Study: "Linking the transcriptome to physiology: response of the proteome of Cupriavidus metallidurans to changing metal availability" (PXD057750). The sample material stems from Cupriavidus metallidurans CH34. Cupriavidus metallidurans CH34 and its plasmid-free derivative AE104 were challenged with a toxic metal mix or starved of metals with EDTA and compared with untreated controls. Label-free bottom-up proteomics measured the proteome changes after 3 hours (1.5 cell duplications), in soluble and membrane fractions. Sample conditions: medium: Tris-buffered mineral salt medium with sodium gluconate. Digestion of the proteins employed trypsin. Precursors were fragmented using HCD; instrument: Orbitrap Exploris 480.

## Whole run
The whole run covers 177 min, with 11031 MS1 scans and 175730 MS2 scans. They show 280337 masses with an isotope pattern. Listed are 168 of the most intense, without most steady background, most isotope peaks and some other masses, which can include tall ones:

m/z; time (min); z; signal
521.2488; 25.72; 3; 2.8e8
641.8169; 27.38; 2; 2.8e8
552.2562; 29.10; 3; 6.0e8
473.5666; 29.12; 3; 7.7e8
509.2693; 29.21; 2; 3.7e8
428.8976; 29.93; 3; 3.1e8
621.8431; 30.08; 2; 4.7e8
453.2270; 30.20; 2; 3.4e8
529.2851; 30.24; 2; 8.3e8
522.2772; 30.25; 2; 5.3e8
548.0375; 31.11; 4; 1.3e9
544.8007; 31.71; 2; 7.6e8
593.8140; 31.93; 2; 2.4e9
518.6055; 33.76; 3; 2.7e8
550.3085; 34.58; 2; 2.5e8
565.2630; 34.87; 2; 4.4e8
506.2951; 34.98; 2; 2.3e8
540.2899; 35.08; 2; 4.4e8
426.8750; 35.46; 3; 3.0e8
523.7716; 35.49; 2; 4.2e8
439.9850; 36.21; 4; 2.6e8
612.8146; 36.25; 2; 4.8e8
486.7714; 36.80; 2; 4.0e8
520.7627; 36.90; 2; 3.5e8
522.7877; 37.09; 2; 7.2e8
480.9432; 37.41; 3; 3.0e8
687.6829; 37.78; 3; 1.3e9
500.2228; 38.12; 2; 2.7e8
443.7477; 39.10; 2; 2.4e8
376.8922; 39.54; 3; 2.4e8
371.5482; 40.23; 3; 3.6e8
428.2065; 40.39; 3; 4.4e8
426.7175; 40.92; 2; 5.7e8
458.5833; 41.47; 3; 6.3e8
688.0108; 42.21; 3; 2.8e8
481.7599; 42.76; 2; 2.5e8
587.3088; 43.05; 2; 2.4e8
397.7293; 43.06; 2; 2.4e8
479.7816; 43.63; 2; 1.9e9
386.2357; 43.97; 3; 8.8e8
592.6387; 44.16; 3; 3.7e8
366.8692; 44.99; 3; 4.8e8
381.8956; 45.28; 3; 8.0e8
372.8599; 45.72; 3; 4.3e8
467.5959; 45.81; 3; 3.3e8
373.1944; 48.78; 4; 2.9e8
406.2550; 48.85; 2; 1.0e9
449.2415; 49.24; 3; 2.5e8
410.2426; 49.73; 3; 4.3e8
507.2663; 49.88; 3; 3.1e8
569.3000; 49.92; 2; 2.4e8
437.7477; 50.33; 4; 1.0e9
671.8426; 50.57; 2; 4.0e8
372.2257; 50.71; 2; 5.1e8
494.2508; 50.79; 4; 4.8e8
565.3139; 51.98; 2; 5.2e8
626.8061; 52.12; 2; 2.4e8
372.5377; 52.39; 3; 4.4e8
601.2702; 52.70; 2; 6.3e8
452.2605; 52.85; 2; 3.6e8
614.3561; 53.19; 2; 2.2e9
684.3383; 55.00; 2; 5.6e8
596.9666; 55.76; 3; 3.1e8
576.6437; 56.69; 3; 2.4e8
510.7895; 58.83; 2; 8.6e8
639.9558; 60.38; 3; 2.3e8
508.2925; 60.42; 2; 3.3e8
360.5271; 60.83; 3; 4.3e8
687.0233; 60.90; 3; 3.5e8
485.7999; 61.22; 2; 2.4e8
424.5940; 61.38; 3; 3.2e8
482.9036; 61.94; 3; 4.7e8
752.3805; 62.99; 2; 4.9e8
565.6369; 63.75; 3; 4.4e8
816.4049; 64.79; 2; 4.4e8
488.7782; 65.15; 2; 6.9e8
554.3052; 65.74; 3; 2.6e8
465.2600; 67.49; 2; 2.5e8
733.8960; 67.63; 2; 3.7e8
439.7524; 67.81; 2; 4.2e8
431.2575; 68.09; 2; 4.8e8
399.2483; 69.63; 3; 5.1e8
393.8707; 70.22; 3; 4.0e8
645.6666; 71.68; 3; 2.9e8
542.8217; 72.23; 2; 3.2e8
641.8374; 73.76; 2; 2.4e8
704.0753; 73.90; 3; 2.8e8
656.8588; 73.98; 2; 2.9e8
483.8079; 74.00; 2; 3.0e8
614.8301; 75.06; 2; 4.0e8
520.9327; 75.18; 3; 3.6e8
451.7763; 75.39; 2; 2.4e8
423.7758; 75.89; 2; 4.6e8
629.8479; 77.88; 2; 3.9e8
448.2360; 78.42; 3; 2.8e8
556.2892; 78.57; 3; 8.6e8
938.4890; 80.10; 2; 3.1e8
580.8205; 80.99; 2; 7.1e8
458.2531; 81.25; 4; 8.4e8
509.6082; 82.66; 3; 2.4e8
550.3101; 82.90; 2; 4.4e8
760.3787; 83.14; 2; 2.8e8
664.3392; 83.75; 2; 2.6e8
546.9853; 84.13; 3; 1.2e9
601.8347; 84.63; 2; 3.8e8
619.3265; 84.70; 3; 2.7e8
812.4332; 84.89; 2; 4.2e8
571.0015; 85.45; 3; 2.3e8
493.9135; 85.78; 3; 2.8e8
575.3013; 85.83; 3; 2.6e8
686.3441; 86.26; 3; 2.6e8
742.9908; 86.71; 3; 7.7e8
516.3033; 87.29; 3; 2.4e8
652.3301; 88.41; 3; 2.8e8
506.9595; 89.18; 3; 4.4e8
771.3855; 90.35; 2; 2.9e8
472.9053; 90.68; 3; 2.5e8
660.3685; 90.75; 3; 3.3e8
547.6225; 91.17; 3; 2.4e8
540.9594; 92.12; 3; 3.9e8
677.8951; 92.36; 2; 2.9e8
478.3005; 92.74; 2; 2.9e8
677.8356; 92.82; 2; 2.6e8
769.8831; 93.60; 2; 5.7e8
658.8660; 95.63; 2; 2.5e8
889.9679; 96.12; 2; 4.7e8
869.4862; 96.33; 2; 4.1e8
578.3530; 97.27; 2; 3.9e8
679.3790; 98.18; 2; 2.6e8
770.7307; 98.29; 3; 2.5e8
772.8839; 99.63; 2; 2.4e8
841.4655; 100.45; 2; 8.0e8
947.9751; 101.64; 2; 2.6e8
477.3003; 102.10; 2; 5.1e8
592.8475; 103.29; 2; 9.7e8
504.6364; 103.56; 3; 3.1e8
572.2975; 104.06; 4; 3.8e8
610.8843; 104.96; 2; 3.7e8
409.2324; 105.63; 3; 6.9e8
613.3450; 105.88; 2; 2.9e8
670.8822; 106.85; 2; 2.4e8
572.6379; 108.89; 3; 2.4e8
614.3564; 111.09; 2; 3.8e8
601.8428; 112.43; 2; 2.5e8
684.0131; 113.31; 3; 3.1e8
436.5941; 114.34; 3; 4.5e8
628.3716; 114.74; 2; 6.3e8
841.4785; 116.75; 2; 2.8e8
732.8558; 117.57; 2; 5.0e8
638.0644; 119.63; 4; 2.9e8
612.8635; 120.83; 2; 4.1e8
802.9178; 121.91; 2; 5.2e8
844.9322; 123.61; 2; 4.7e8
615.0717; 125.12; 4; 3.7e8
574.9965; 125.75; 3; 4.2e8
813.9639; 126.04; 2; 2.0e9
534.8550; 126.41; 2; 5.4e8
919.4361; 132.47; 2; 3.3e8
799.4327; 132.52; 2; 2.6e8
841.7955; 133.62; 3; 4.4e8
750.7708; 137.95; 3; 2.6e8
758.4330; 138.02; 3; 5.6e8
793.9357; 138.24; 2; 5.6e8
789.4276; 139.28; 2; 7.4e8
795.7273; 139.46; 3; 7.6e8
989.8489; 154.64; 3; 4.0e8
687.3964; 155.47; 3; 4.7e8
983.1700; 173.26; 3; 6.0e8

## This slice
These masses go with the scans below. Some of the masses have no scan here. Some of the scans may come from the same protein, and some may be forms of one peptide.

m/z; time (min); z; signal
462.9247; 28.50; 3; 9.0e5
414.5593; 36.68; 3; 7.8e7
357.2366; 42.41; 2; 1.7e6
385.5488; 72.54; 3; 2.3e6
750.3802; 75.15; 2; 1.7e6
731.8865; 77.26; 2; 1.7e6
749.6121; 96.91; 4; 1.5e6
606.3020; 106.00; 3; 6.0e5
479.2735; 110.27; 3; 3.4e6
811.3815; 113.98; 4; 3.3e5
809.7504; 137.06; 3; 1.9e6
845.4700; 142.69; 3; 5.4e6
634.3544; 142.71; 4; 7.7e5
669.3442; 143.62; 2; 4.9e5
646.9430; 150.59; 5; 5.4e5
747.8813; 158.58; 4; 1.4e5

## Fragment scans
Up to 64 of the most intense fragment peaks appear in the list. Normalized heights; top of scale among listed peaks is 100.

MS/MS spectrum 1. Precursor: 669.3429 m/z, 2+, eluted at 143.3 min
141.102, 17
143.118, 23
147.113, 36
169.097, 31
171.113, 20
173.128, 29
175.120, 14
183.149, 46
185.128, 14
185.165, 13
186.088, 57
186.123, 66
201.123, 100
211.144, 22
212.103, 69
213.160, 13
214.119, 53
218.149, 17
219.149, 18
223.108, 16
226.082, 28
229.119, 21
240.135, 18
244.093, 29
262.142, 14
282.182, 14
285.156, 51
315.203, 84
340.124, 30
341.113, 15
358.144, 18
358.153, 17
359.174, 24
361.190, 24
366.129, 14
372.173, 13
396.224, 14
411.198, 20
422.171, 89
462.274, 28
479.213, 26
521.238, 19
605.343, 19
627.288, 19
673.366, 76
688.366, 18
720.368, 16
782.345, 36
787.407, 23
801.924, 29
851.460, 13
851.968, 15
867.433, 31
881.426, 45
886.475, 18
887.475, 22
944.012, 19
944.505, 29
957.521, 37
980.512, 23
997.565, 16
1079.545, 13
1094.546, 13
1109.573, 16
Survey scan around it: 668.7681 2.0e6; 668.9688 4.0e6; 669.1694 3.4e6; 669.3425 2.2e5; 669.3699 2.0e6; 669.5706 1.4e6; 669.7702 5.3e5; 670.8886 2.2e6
Ions assigned: [(175.120, "y1"), (201.123, "a2"), (229.119, "b2"), (605.343, "y5"), (720.368, "y6"), (867.433, "y7"), (980.512, "y8"), (1109.573, "y9")]
Rank 1: DIEIFDVMSLR (confidence 90%)
Protein: Cyanophycin synthetase (cphA2, Q1LQI6)

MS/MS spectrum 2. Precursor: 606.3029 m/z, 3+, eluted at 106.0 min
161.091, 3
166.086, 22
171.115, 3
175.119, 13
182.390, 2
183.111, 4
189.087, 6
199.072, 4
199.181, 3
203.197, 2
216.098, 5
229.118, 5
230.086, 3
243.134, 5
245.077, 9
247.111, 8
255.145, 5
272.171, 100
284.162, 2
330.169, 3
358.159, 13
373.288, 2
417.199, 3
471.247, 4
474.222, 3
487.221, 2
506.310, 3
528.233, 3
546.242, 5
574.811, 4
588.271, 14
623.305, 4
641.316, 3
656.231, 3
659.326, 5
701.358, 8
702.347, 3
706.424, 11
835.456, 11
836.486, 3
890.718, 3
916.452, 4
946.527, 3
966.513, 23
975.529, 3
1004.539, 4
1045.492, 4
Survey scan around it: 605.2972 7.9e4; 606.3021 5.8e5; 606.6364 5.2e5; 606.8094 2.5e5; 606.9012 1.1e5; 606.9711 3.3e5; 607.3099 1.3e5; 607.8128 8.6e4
Ions assigned: [(161.091, "a2"), (175.119, "y1"), (189.087, "b2"), (216.098, "internal SQ"), (229.118, "internal ID"), (243.134, "internal EL"), (245.077, "internal DE"), (255.145, "y2-NH3"), (272.171, "y2"), (284.162, "b3-H2O"), (358.159, "internal IDE"), (417.199, "b4"), (471.247, "internal IDEL"), (528.233, "b5-H2O"), (546.242, "b5"), (588.271, "y5"), (641.316, "b6-H2O"), (659.326, "b6"), (701.358, "y6"), (916.452, "y8"), (1045.492, "y9")]
Rank 1: STIDELIESQINSDPR (confidence 99%)
Protein: Cyanophycin synthetase (cphA2, Q1LQI6)

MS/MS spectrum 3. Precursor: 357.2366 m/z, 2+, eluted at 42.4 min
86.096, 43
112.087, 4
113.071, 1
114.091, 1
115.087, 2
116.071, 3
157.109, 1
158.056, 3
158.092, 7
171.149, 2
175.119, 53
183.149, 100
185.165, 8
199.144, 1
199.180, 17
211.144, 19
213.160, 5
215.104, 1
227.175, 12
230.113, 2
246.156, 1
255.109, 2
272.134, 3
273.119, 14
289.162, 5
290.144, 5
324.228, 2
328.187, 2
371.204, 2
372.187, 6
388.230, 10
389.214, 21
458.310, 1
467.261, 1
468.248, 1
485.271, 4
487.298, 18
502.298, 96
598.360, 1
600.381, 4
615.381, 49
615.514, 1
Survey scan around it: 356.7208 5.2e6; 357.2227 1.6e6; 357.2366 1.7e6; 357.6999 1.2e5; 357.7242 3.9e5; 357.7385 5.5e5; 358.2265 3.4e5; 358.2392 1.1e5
Ions assigned: [(86.096, "imm(L/I)"), (112.087, "imm(R-NH3)"), (157.109, "y1-H2O"), (158.092, "y1-NH3"), (175.119, "y1"), (199.180, "a2"), (227.175, "b2"), (272.134, "y3-NH3"), (289.162, "y3"), (371.204, "y4-NH3"), (388.230, "y4"), (487.298, "y5"), (600.381, "y6")]
Rank 1: LLVVGGR (confidence 99%)
Protein: Cyanophycin synthetase (cphA2, Q1LQI6)

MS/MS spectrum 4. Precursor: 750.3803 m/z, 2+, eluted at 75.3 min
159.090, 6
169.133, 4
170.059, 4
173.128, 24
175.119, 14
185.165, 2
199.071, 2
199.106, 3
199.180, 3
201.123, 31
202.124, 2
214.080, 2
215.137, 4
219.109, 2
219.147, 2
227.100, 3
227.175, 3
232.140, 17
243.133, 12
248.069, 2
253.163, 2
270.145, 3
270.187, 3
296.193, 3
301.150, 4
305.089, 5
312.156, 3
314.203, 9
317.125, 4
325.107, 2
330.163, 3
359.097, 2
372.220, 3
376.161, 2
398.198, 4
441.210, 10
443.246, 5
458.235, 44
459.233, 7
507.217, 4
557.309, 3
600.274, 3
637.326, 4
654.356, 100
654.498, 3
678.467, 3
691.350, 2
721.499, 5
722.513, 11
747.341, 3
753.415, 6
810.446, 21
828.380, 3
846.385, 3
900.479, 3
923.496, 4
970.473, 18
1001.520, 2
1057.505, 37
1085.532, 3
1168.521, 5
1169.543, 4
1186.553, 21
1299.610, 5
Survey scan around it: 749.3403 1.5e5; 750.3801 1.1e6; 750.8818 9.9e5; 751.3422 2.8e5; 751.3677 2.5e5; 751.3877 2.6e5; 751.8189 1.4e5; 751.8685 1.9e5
Ions assigned: [(173.128, "a2"), (175.119, "y1"), (199.106, "internal PE-CO"), (199.180, "internal LL-CO"), (201.123, "b2"), (202.124, "b2 iso1"), (215.137, "internal LE-CO"), (227.100, "internal PE"), (227.175, "internal LL"), (232.140, "y2"), (243.133, "internal LE"), (248.069, "internal SC(+57.02)"), (296.193, "b3-H2O"), (305.089, "internal SC(+57.02)G"), (312.156, "internal LES-H2O"), (314.203, "b3"), (317.125, "internal C(+57.02)GV"), (330.163, "internal LES"), (441.210, "y4-NH3"), (443.246, "b4"), (458.235, "y4"), (557.309, "y5"), (637.326, "y6-NH3"), (654.356, "y6"), (747.341, "b7"), (753.415, "y7"), (810.446, "y8"), (828.380, "b8-H2O"), (970.473, "y9"), (1057.505, "y10"), (1168.521, "y11-H2O"), (1169.543, "y11-NH3"), (1186.553, "y11")]
Rank 1: SLLESC(+57.02)GVPVPEGR (confidence 99%)
Protein: Cyanophycin synthetase (cphA2, Q1LQI6)

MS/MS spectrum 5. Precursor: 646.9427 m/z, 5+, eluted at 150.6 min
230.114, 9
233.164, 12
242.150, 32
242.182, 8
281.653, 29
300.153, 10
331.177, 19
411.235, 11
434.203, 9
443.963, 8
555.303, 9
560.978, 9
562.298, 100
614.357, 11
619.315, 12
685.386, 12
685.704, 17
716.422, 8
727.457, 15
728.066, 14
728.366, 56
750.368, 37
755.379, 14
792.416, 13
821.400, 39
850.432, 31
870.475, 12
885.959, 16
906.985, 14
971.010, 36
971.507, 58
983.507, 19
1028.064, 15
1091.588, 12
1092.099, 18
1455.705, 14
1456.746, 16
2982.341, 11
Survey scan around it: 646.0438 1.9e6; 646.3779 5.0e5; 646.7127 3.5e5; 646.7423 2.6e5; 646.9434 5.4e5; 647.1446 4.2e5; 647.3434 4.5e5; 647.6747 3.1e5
Ions assigned: [(242.150, "internal LAG"), (242.182, "b2"), (281.653, "y6²⁺"), (562.298, "y6"), (685.386, "b18³⁺"), (728.066, "b19³⁺"), (750.368, "y8"), (821.400, "y9"), (971.010, "b17²⁺"), (971.507, "b17²⁺ iso1"), (1091.588, "b19²⁺"), (1092.099, "b19²⁺ iso1")]
Rank 1: LKEGTWPGHILEHVTLELQNLAGMPGGFGK picked at isotope +1 (confidence 60%); none of these (confidence 40%)
Protein: Cyanophycin synthetase (cphA2, Q1LQI6), if the peptide is right

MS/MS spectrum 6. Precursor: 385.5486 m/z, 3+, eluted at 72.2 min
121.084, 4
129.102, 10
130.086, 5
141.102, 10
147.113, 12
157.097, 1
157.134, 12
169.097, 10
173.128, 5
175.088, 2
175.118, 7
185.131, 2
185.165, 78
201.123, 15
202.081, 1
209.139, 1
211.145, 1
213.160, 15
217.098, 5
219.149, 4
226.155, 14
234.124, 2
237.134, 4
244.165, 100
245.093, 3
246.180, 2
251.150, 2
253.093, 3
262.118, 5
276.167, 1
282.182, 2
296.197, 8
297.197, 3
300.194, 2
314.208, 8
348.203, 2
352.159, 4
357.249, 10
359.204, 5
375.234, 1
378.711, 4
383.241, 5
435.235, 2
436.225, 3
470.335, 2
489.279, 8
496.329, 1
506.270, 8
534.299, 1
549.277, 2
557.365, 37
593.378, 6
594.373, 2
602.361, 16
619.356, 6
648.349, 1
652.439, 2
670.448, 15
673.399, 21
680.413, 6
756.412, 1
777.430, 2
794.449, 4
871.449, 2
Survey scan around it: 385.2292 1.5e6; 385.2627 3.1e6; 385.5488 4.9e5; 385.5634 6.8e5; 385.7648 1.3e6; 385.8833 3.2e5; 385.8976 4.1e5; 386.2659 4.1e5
Ions assigned: [(157.134, "a2"), (175.118, "y1"), (185.131, "b2"), (359.204, "y3"), (378.711, "y6²⁺"), (436.225, "y7²⁺"), (506.270, "y4"), (619.356, "y5"), (756.412, "y6"), (871.449, "y7")]
Rank 1: AIVDHLFPSR (confidence 90%)
Protein: Cyanophycin synthetase (cphA2, Q1LQI6)
Probable co-eluting peptide: VLSLLPK, charge 2, m/z 385.26; its peaks: y1 147.113, b2 213.160, y2 244.165, b3 300.194, y3 357.249, y4 470.335, y5 557.365, y6 670.448

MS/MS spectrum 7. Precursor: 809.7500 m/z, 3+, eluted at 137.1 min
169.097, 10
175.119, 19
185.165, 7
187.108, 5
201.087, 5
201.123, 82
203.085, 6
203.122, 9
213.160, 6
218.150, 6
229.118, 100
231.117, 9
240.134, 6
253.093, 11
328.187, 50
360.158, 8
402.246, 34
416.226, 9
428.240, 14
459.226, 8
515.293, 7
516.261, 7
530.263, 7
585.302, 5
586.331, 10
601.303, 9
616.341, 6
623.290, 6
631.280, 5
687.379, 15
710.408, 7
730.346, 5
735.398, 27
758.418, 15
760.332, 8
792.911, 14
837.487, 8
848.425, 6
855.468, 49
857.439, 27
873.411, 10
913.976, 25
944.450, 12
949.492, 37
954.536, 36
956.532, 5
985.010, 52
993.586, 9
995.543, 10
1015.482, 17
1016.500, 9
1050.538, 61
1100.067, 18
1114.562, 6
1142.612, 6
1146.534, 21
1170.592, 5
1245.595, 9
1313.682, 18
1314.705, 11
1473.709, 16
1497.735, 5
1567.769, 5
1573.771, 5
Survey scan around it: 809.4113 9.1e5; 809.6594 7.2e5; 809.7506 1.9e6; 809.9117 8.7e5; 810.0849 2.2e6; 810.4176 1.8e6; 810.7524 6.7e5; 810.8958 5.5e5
Ions assigned: [(169.097, "internal PA"), (175.119, "y1"), (185.165, "internal LV-CO"), (201.123, "a2"), (203.085, "internal MA"), (203.122, "internal VM-CO"), (213.160, "internal LV"), (229.118, "b2"), (231.117, "internal VM"), (240.134, "internal PAA"), (328.187, "b3"), (360.158, "internal PFD"), (402.246, "y3"), (428.240, "y8²⁺"), (459.226, "b4"), (530.263, "b5"), (601.303, "b6"), (616.341, "y5"), (687.379, "y6"), (735.398, "y13²⁺"), (758.418, "y7"), (792.911, "y14²⁺"), (848.425, "y15-H2O²⁺"), (855.468, "y8"), (857.439, "y15²⁺"), (913.976, "y16²⁺"), (949.492, "y17²⁺"), (954.536, "y9"), (985.010, "y18²⁺"), (1050.538, "y19²⁺"), (1100.067, "y20²⁺"), (1114.562, "b10"), (1313.682, "y12"), (1473.709, "b13"), (1567.769, "y14-NH3")]
Rank 1: DLVMAAIEDRPFDVPAAVDNLR (confidence 99%)
Protein: Cyanophycin synthetase (cphA2, Q1LQI6)

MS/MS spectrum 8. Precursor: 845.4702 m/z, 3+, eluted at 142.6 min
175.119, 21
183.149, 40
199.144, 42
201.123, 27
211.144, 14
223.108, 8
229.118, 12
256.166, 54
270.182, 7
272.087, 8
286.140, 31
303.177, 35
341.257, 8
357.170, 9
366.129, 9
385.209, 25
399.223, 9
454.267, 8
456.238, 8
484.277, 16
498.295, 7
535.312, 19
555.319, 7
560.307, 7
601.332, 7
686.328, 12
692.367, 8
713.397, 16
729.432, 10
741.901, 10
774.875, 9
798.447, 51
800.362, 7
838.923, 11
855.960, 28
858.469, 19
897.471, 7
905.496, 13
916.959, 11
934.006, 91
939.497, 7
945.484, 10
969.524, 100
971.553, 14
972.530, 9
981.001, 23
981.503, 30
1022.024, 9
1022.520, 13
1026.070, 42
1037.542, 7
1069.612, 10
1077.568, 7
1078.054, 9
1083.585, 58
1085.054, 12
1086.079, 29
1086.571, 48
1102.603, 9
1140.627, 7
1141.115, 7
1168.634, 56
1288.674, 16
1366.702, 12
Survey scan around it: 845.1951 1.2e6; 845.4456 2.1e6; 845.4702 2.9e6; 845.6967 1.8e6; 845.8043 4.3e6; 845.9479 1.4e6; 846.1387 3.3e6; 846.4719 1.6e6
Ions assigned: [(175.119, "y1"), (183.149, "internal PL-CO"), (199.144, "b2"), (201.123, "internal IS"), (211.144, "internal PL"), (229.118, "internal LD"), (256.166, "b3"), (270.182, "internal VGL"), (286.140, "internal GLD"), (303.177, "y2"), (385.209, "internal VGLD"), (399.223, "internal GLDI"), (484.277, "b5"), (535.312, "y9²⁺"), (692.367, "y12²⁺"), (713.397, "y6"), (741.901, "y13²⁺"), (798.447, "y14²⁺"), (855.960, "y15²⁺"), (905.496, "y16²⁺"), (934.006, "y17²⁺"), (969.524, "y18²⁺"), (1026.070, "y19²⁺"), (1069.612, "y9"), (1083.585, "y20²⁺"), (1168.634, "y22²⁺"), (1366.702, "y12-NH3")]
Rank 1: VVGLDIAGVDLVAQDISRPLAEQR (confidence 99%)
Protein: Cyanophycin synthetase (cphA2, Q1LQI6)

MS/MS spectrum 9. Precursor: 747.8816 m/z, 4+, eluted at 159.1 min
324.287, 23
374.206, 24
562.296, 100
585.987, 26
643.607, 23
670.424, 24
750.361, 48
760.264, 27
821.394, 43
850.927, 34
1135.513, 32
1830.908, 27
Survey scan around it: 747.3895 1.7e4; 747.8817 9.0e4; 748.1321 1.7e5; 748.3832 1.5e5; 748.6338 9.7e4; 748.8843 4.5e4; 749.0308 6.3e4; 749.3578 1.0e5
Ions assigned: [(562.296, "y6"), (750.361, "y8"), (821.394, "y9")]
Rank 1: EGTWPGHILEHVTLELQNLAGMPGGFGK (confidence 60%); none of these (confidence 40%)
Protein: Cyanophycin synthetase (cphA2, Q1LQI6), if the peptide is right

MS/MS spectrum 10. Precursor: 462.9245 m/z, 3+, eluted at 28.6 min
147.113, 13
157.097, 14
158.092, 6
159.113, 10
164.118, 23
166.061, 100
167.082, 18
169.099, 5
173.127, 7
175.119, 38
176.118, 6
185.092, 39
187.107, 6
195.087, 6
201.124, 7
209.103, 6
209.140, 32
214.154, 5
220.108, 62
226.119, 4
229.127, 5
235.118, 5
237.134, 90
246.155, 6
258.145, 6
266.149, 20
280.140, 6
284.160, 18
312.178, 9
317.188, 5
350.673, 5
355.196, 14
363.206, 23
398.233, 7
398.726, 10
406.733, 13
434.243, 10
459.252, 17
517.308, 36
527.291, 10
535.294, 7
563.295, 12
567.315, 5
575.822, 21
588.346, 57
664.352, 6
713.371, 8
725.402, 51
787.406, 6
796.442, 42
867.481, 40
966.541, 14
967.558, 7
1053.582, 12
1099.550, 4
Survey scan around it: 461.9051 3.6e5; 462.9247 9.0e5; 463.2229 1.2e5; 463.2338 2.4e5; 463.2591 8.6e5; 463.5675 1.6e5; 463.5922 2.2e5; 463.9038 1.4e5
Ions assigned: [(157.097, "internal PS-CO"), (158.092, "y1-NH3"), (159.113, "internal SV-CO"), (167.082, "internal PS-H2O"), (169.099, "internal SV-H2O"), (173.127, "internal SL-CO"), (175.119, "y1"), (185.092, "internal PS"), (187.107, "internal SV"), (201.124, "internal SL"), (209.103, "internal AH"), (209.140, "a2"), (229.127, "y2-NH3"), (235.118, "internal HP"), (237.134, "b2"), (246.155, "y2"), (258.145, "internal SVA"), (266.149, "internal PSV-H2O"), (280.140, "internal AAH"), (284.160, "internal PSV"), (317.188, "y3"), (355.196, "internal PSVA"), (363.206, "y7²⁺"), (398.726, "y8²⁺"), (434.243, "y9²⁺"), (517.308, "y5"), (527.291, "y11²⁺"), (563.295, "internal PSVAAH"), (567.315, "y12-NH3²⁺"), (575.822, "y12²⁺"), (588.346, "y6"), (725.402, "y7"), (796.442, "y8"), (867.481, "y9"), (966.541, "y10"), (1053.582, "y11")]
Rank 1: VHPSVAAHASLAAR (confidence 99%)
Protein: Cyanophycin synthetase (cphA2, Q1LQI6)

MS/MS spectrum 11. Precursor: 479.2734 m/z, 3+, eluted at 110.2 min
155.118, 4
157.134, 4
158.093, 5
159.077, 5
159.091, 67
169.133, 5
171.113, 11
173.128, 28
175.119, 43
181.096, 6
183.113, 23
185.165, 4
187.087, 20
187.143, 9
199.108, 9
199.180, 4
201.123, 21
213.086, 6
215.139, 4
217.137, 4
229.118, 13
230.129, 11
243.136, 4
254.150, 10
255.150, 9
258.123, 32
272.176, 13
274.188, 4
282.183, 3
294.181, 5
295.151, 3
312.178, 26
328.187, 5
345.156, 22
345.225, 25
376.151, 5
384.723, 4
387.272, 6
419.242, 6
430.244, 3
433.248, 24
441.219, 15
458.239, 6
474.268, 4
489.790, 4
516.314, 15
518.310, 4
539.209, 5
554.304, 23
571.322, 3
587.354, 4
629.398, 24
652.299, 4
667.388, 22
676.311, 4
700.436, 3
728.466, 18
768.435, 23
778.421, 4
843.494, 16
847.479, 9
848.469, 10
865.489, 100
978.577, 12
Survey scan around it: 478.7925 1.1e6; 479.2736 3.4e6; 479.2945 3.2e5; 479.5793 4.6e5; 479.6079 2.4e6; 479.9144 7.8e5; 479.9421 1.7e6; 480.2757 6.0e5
Ions assigned: [(158.093, "y1-NH3"), (159.077, "internal SA"), (159.091, "imm(W)"), (171.113, "internal PT-CO"), (173.128, "a2"), (175.119, "y1"), (181.096, "internal PT-H2O"), (183.113, "b2-H2O"), (187.143, "internal TL-CO"), (199.108, "internal PT"), (201.123, "b2"), (215.139, "internal TL"), (230.129, "internal AW-CO"), (243.136, "internal IE"), (254.150, "b3-H2O"), (258.123, "internal AW"), (295.151, "y2-NH3"), (312.178, "y2"), (345.156, "internal SAW"), (384.723, "y6²⁺"), (430.244, "a4"), (433.248, "y7²⁺"), (441.219, "y3"), (458.239, "b4"), (489.790, "y8²⁺"), (554.304, "y4"), (571.322, "b5"), (667.388, "y5"), (768.435, "y6"), (847.479, "y7-H2O"), (848.469, "y7-NH3"), (865.489, "y7"), (978.577, "y8")]
Rank 1: LSAWLPTLIEHR (confidence 99%)
Protein: Cyanophycin synthetase (cphA2, Q1LQI6)
Probable co-eluting peptide: LDVLELVR, charge 2, m/z 478.79; its peaks: b2 229.118, y2 274.188, b3 328.187, y3 387.272, y4 516.314, y5 629.398, y6 728.466, y7 843.494

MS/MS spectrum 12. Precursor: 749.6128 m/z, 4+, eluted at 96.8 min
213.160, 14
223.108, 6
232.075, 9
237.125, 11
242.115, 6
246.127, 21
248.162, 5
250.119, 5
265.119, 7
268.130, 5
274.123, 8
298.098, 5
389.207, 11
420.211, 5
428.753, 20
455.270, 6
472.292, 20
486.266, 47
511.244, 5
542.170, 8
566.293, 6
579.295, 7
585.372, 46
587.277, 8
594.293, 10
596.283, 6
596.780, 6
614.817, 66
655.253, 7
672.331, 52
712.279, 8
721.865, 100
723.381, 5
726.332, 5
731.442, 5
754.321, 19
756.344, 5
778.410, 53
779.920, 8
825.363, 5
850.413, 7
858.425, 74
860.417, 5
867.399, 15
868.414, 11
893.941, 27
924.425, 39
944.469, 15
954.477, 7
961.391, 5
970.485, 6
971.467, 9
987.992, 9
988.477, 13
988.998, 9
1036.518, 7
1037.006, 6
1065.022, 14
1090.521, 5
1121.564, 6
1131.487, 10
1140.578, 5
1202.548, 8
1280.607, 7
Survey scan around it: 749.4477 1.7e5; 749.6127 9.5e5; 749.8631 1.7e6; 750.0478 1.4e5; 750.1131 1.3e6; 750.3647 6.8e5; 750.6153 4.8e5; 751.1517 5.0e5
Ions assigned: [(213.160, "b2"), (232.075, "internal AC(+57.02)"), (242.115, "internal GPS"), (246.127, "internal C(+57.02)L-CO"), (274.123, "internal C(+57.02)L"), (298.098, "internal HC(+57.02)"), (428.753, "y7²⁺"), (455.270, "y4-NH3"), (472.292, "y4"), (486.266, "y8²⁺"), (511.244, "b9²⁺"), (542.170, "internal DEHC(+57.02)"), (566.293, "a5"), (579.295, "y10²⁺"), (585.372, "y5"), (594.293, "b5"), (596.283, "b11-H2O²⁺"), (596.780, "b11-H2O²⁺ iso1"), (614.817, "y11²⁺"), (672.331, "y12²⁺"), (721.865, "y13²⁺"), (754.321, "b6"), (778.410, "y14²⁺"), (858.425, "y15²⁺"), (867.399, "b7"), (893.941, "y16²⁺"), (924.425, "b8"), (944.469, "y17²⁺"), (987.992, "y18²⁺"), (1036.518, "y19²⁺"), (1065.022, "y20²⁺"), (1121.564, "y21²⁺"), (1140.578, "y10-NH3"), (1280.607, "b12")]
Rank 1: LVDEHC(+57.02)LGPSTAC(+57.02)IVDAADDRDIPSIR (confidence 99%)
Protein: Cyanophycin synthetase (cphA2, Q1LQI6)

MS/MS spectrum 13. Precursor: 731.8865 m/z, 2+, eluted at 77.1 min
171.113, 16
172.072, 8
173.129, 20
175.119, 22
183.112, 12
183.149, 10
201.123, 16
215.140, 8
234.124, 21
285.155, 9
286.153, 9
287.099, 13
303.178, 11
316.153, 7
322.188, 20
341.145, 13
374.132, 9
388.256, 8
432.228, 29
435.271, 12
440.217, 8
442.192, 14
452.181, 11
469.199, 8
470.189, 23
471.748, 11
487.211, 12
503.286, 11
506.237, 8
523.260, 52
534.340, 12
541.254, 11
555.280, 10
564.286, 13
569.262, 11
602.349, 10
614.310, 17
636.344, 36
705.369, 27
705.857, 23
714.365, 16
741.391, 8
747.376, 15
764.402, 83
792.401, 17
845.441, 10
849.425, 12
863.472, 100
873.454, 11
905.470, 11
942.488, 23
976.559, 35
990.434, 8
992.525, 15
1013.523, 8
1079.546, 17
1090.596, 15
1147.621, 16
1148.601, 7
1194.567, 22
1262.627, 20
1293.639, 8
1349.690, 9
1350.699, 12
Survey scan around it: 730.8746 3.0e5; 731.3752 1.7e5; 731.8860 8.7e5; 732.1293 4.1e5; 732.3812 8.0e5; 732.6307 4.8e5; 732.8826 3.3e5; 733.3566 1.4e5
Ions assigned: [(171.113, "internal LG"), (172.072, "internal GN"), (173.129, "a2"), (175.119, "y1"), (183.112, "b2-H2O"), (201.123, "b2"), (285.155, "internal GNL"), (286.153, "y3-NH3"), (287.099, "internal DGN"), (303.178, "y3"), (316.153, "b3"), (374.132, "internal SDGN"), (469.199, "b5-H2O"), (470.189, "b5-NH3"), (487.211, "b5"), (506.237, "y5-NH3"), (523.260, "y5"), (636.344, "y6"), (747.376, "y7-NH3"), (764.402, "y7"), (863.472, "y8"), (976.559, "y9"), (1090.596, "y10"), (1147.621, "y11"), (1262.627, "y12"), (1349.690, "y13"), (1350.699, "y13 iso1")]
Rank 1: LSDGNLVQLGYGAR (confidence 99%)
Protein: Cyanophycin synthetase (cphA2, Q1LQI6)
Probable co-eluting peptide: LAHIVPNHETDVTAESVVAPNEVEQVK, charge 4, m/z 732.13; its peaks: b3 322.188, b4 435.271, b5 534.340, y5 602.349, y7 845.441, y8 942.488, y9 1013.523

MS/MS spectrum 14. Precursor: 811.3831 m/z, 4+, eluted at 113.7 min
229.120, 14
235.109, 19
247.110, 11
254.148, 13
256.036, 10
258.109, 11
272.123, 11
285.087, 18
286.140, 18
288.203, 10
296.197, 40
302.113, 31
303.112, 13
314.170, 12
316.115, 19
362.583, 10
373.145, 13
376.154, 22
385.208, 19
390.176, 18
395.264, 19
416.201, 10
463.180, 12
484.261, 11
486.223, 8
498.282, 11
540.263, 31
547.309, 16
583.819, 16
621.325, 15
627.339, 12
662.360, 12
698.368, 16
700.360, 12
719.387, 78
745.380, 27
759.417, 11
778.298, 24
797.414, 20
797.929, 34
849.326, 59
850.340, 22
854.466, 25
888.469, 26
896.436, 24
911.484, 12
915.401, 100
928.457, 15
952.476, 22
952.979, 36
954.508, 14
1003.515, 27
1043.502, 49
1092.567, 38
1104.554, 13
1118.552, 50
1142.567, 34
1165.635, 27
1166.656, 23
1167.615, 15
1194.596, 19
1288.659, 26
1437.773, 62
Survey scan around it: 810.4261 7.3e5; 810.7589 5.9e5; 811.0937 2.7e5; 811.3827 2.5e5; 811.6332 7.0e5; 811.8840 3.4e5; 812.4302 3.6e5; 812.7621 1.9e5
Ions assigned: [(247.110, "b2"), (254.148, "internal GVP"), (258.109, "internal DAA"), (272.123, "internal AAE"), (286.140, "internal DIG"), (296.197, "internal VPV"), (316.115, "internal AED"), (376.154, "b3"), (385.208, "internal DIGV"), (395.264, "internal VPVV"), (463.180, "b4"), (540.263, "y5"), (621.325, "y11²⁺"), (698.368, "y20³⁺"), (719.387, "y13²⁺"), (778.298, "b7"), (797.414, "y15²⁺"), (849.326, "b8"), (911.484, "y17²⁺"), (915.401, "y8"), (1043.502, "y9"), (1104.554, "y21²⁺"), (1142.567, "y10"), (1437.773, "y13")]
Rank 1: M(+15.99)VESAEDAWDAAEDIGVPVVVKPYDGNHGR (confidence 99%)
Protein: Cyanophycin synthetase (cphA2, Q1LQI6)

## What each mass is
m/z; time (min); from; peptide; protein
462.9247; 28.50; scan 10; VHPSVAAHASLAAR; cphA2
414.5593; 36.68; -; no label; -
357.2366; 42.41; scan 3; LLVVGGR; cphA2
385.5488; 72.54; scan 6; AIVDHLFPSR; cphA2
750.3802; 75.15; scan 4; SLLESC(+57.02)GVPVPEGR; cphA2
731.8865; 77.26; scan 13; LSDGNLVQLGYGAR; cphA2
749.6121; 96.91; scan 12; LVDEHC(+57.02)LGPSTAC(+57.02)IVDAADDRDIPSIR; cphA2
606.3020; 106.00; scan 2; STIDELIESQINSDPR; cphA2
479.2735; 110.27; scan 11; LSAWLPTLIEHR; cphA2
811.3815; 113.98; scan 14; M(+15.99)VESAEDAWDAAEDIGVPVVVKPYDGNHGR; cphA2
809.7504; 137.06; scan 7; DLVMAAIEDRPFDVPAAVDNLR; cphA2
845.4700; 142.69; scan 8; VVGLDIAGVDLVAQDISRPLAEQR; cphA2
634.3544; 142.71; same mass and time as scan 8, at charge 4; VVGLDIAGVDLVAQDISRPLAEQR; cphA2
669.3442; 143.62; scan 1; DIEIFDVMSLR; cphA2
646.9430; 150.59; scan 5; LKEGTWPGHILEHVTLELQNLAGMPGGFGK picked at isotope +1 (uncertain); cphA2, if the peptide is right
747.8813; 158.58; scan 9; EGTWPGHILEHVTLELQNLAGMPGGFGK (uncertain); cphA2, if the peptide is right

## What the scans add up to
- Scans 1, 2, 3, 4, 6, 7, 8, 10, 11, 12, 13 and 14: 12 peptides of Cyanophycin synthetase (cphA2, Q1LQI6). These scans cover residues 5-15, 50-61, 134-155, 157-197, 225-268, 307-313, 331-346, 402-439 and 468-477 of its 883 residues. Scans 5 and 9 may belong here too.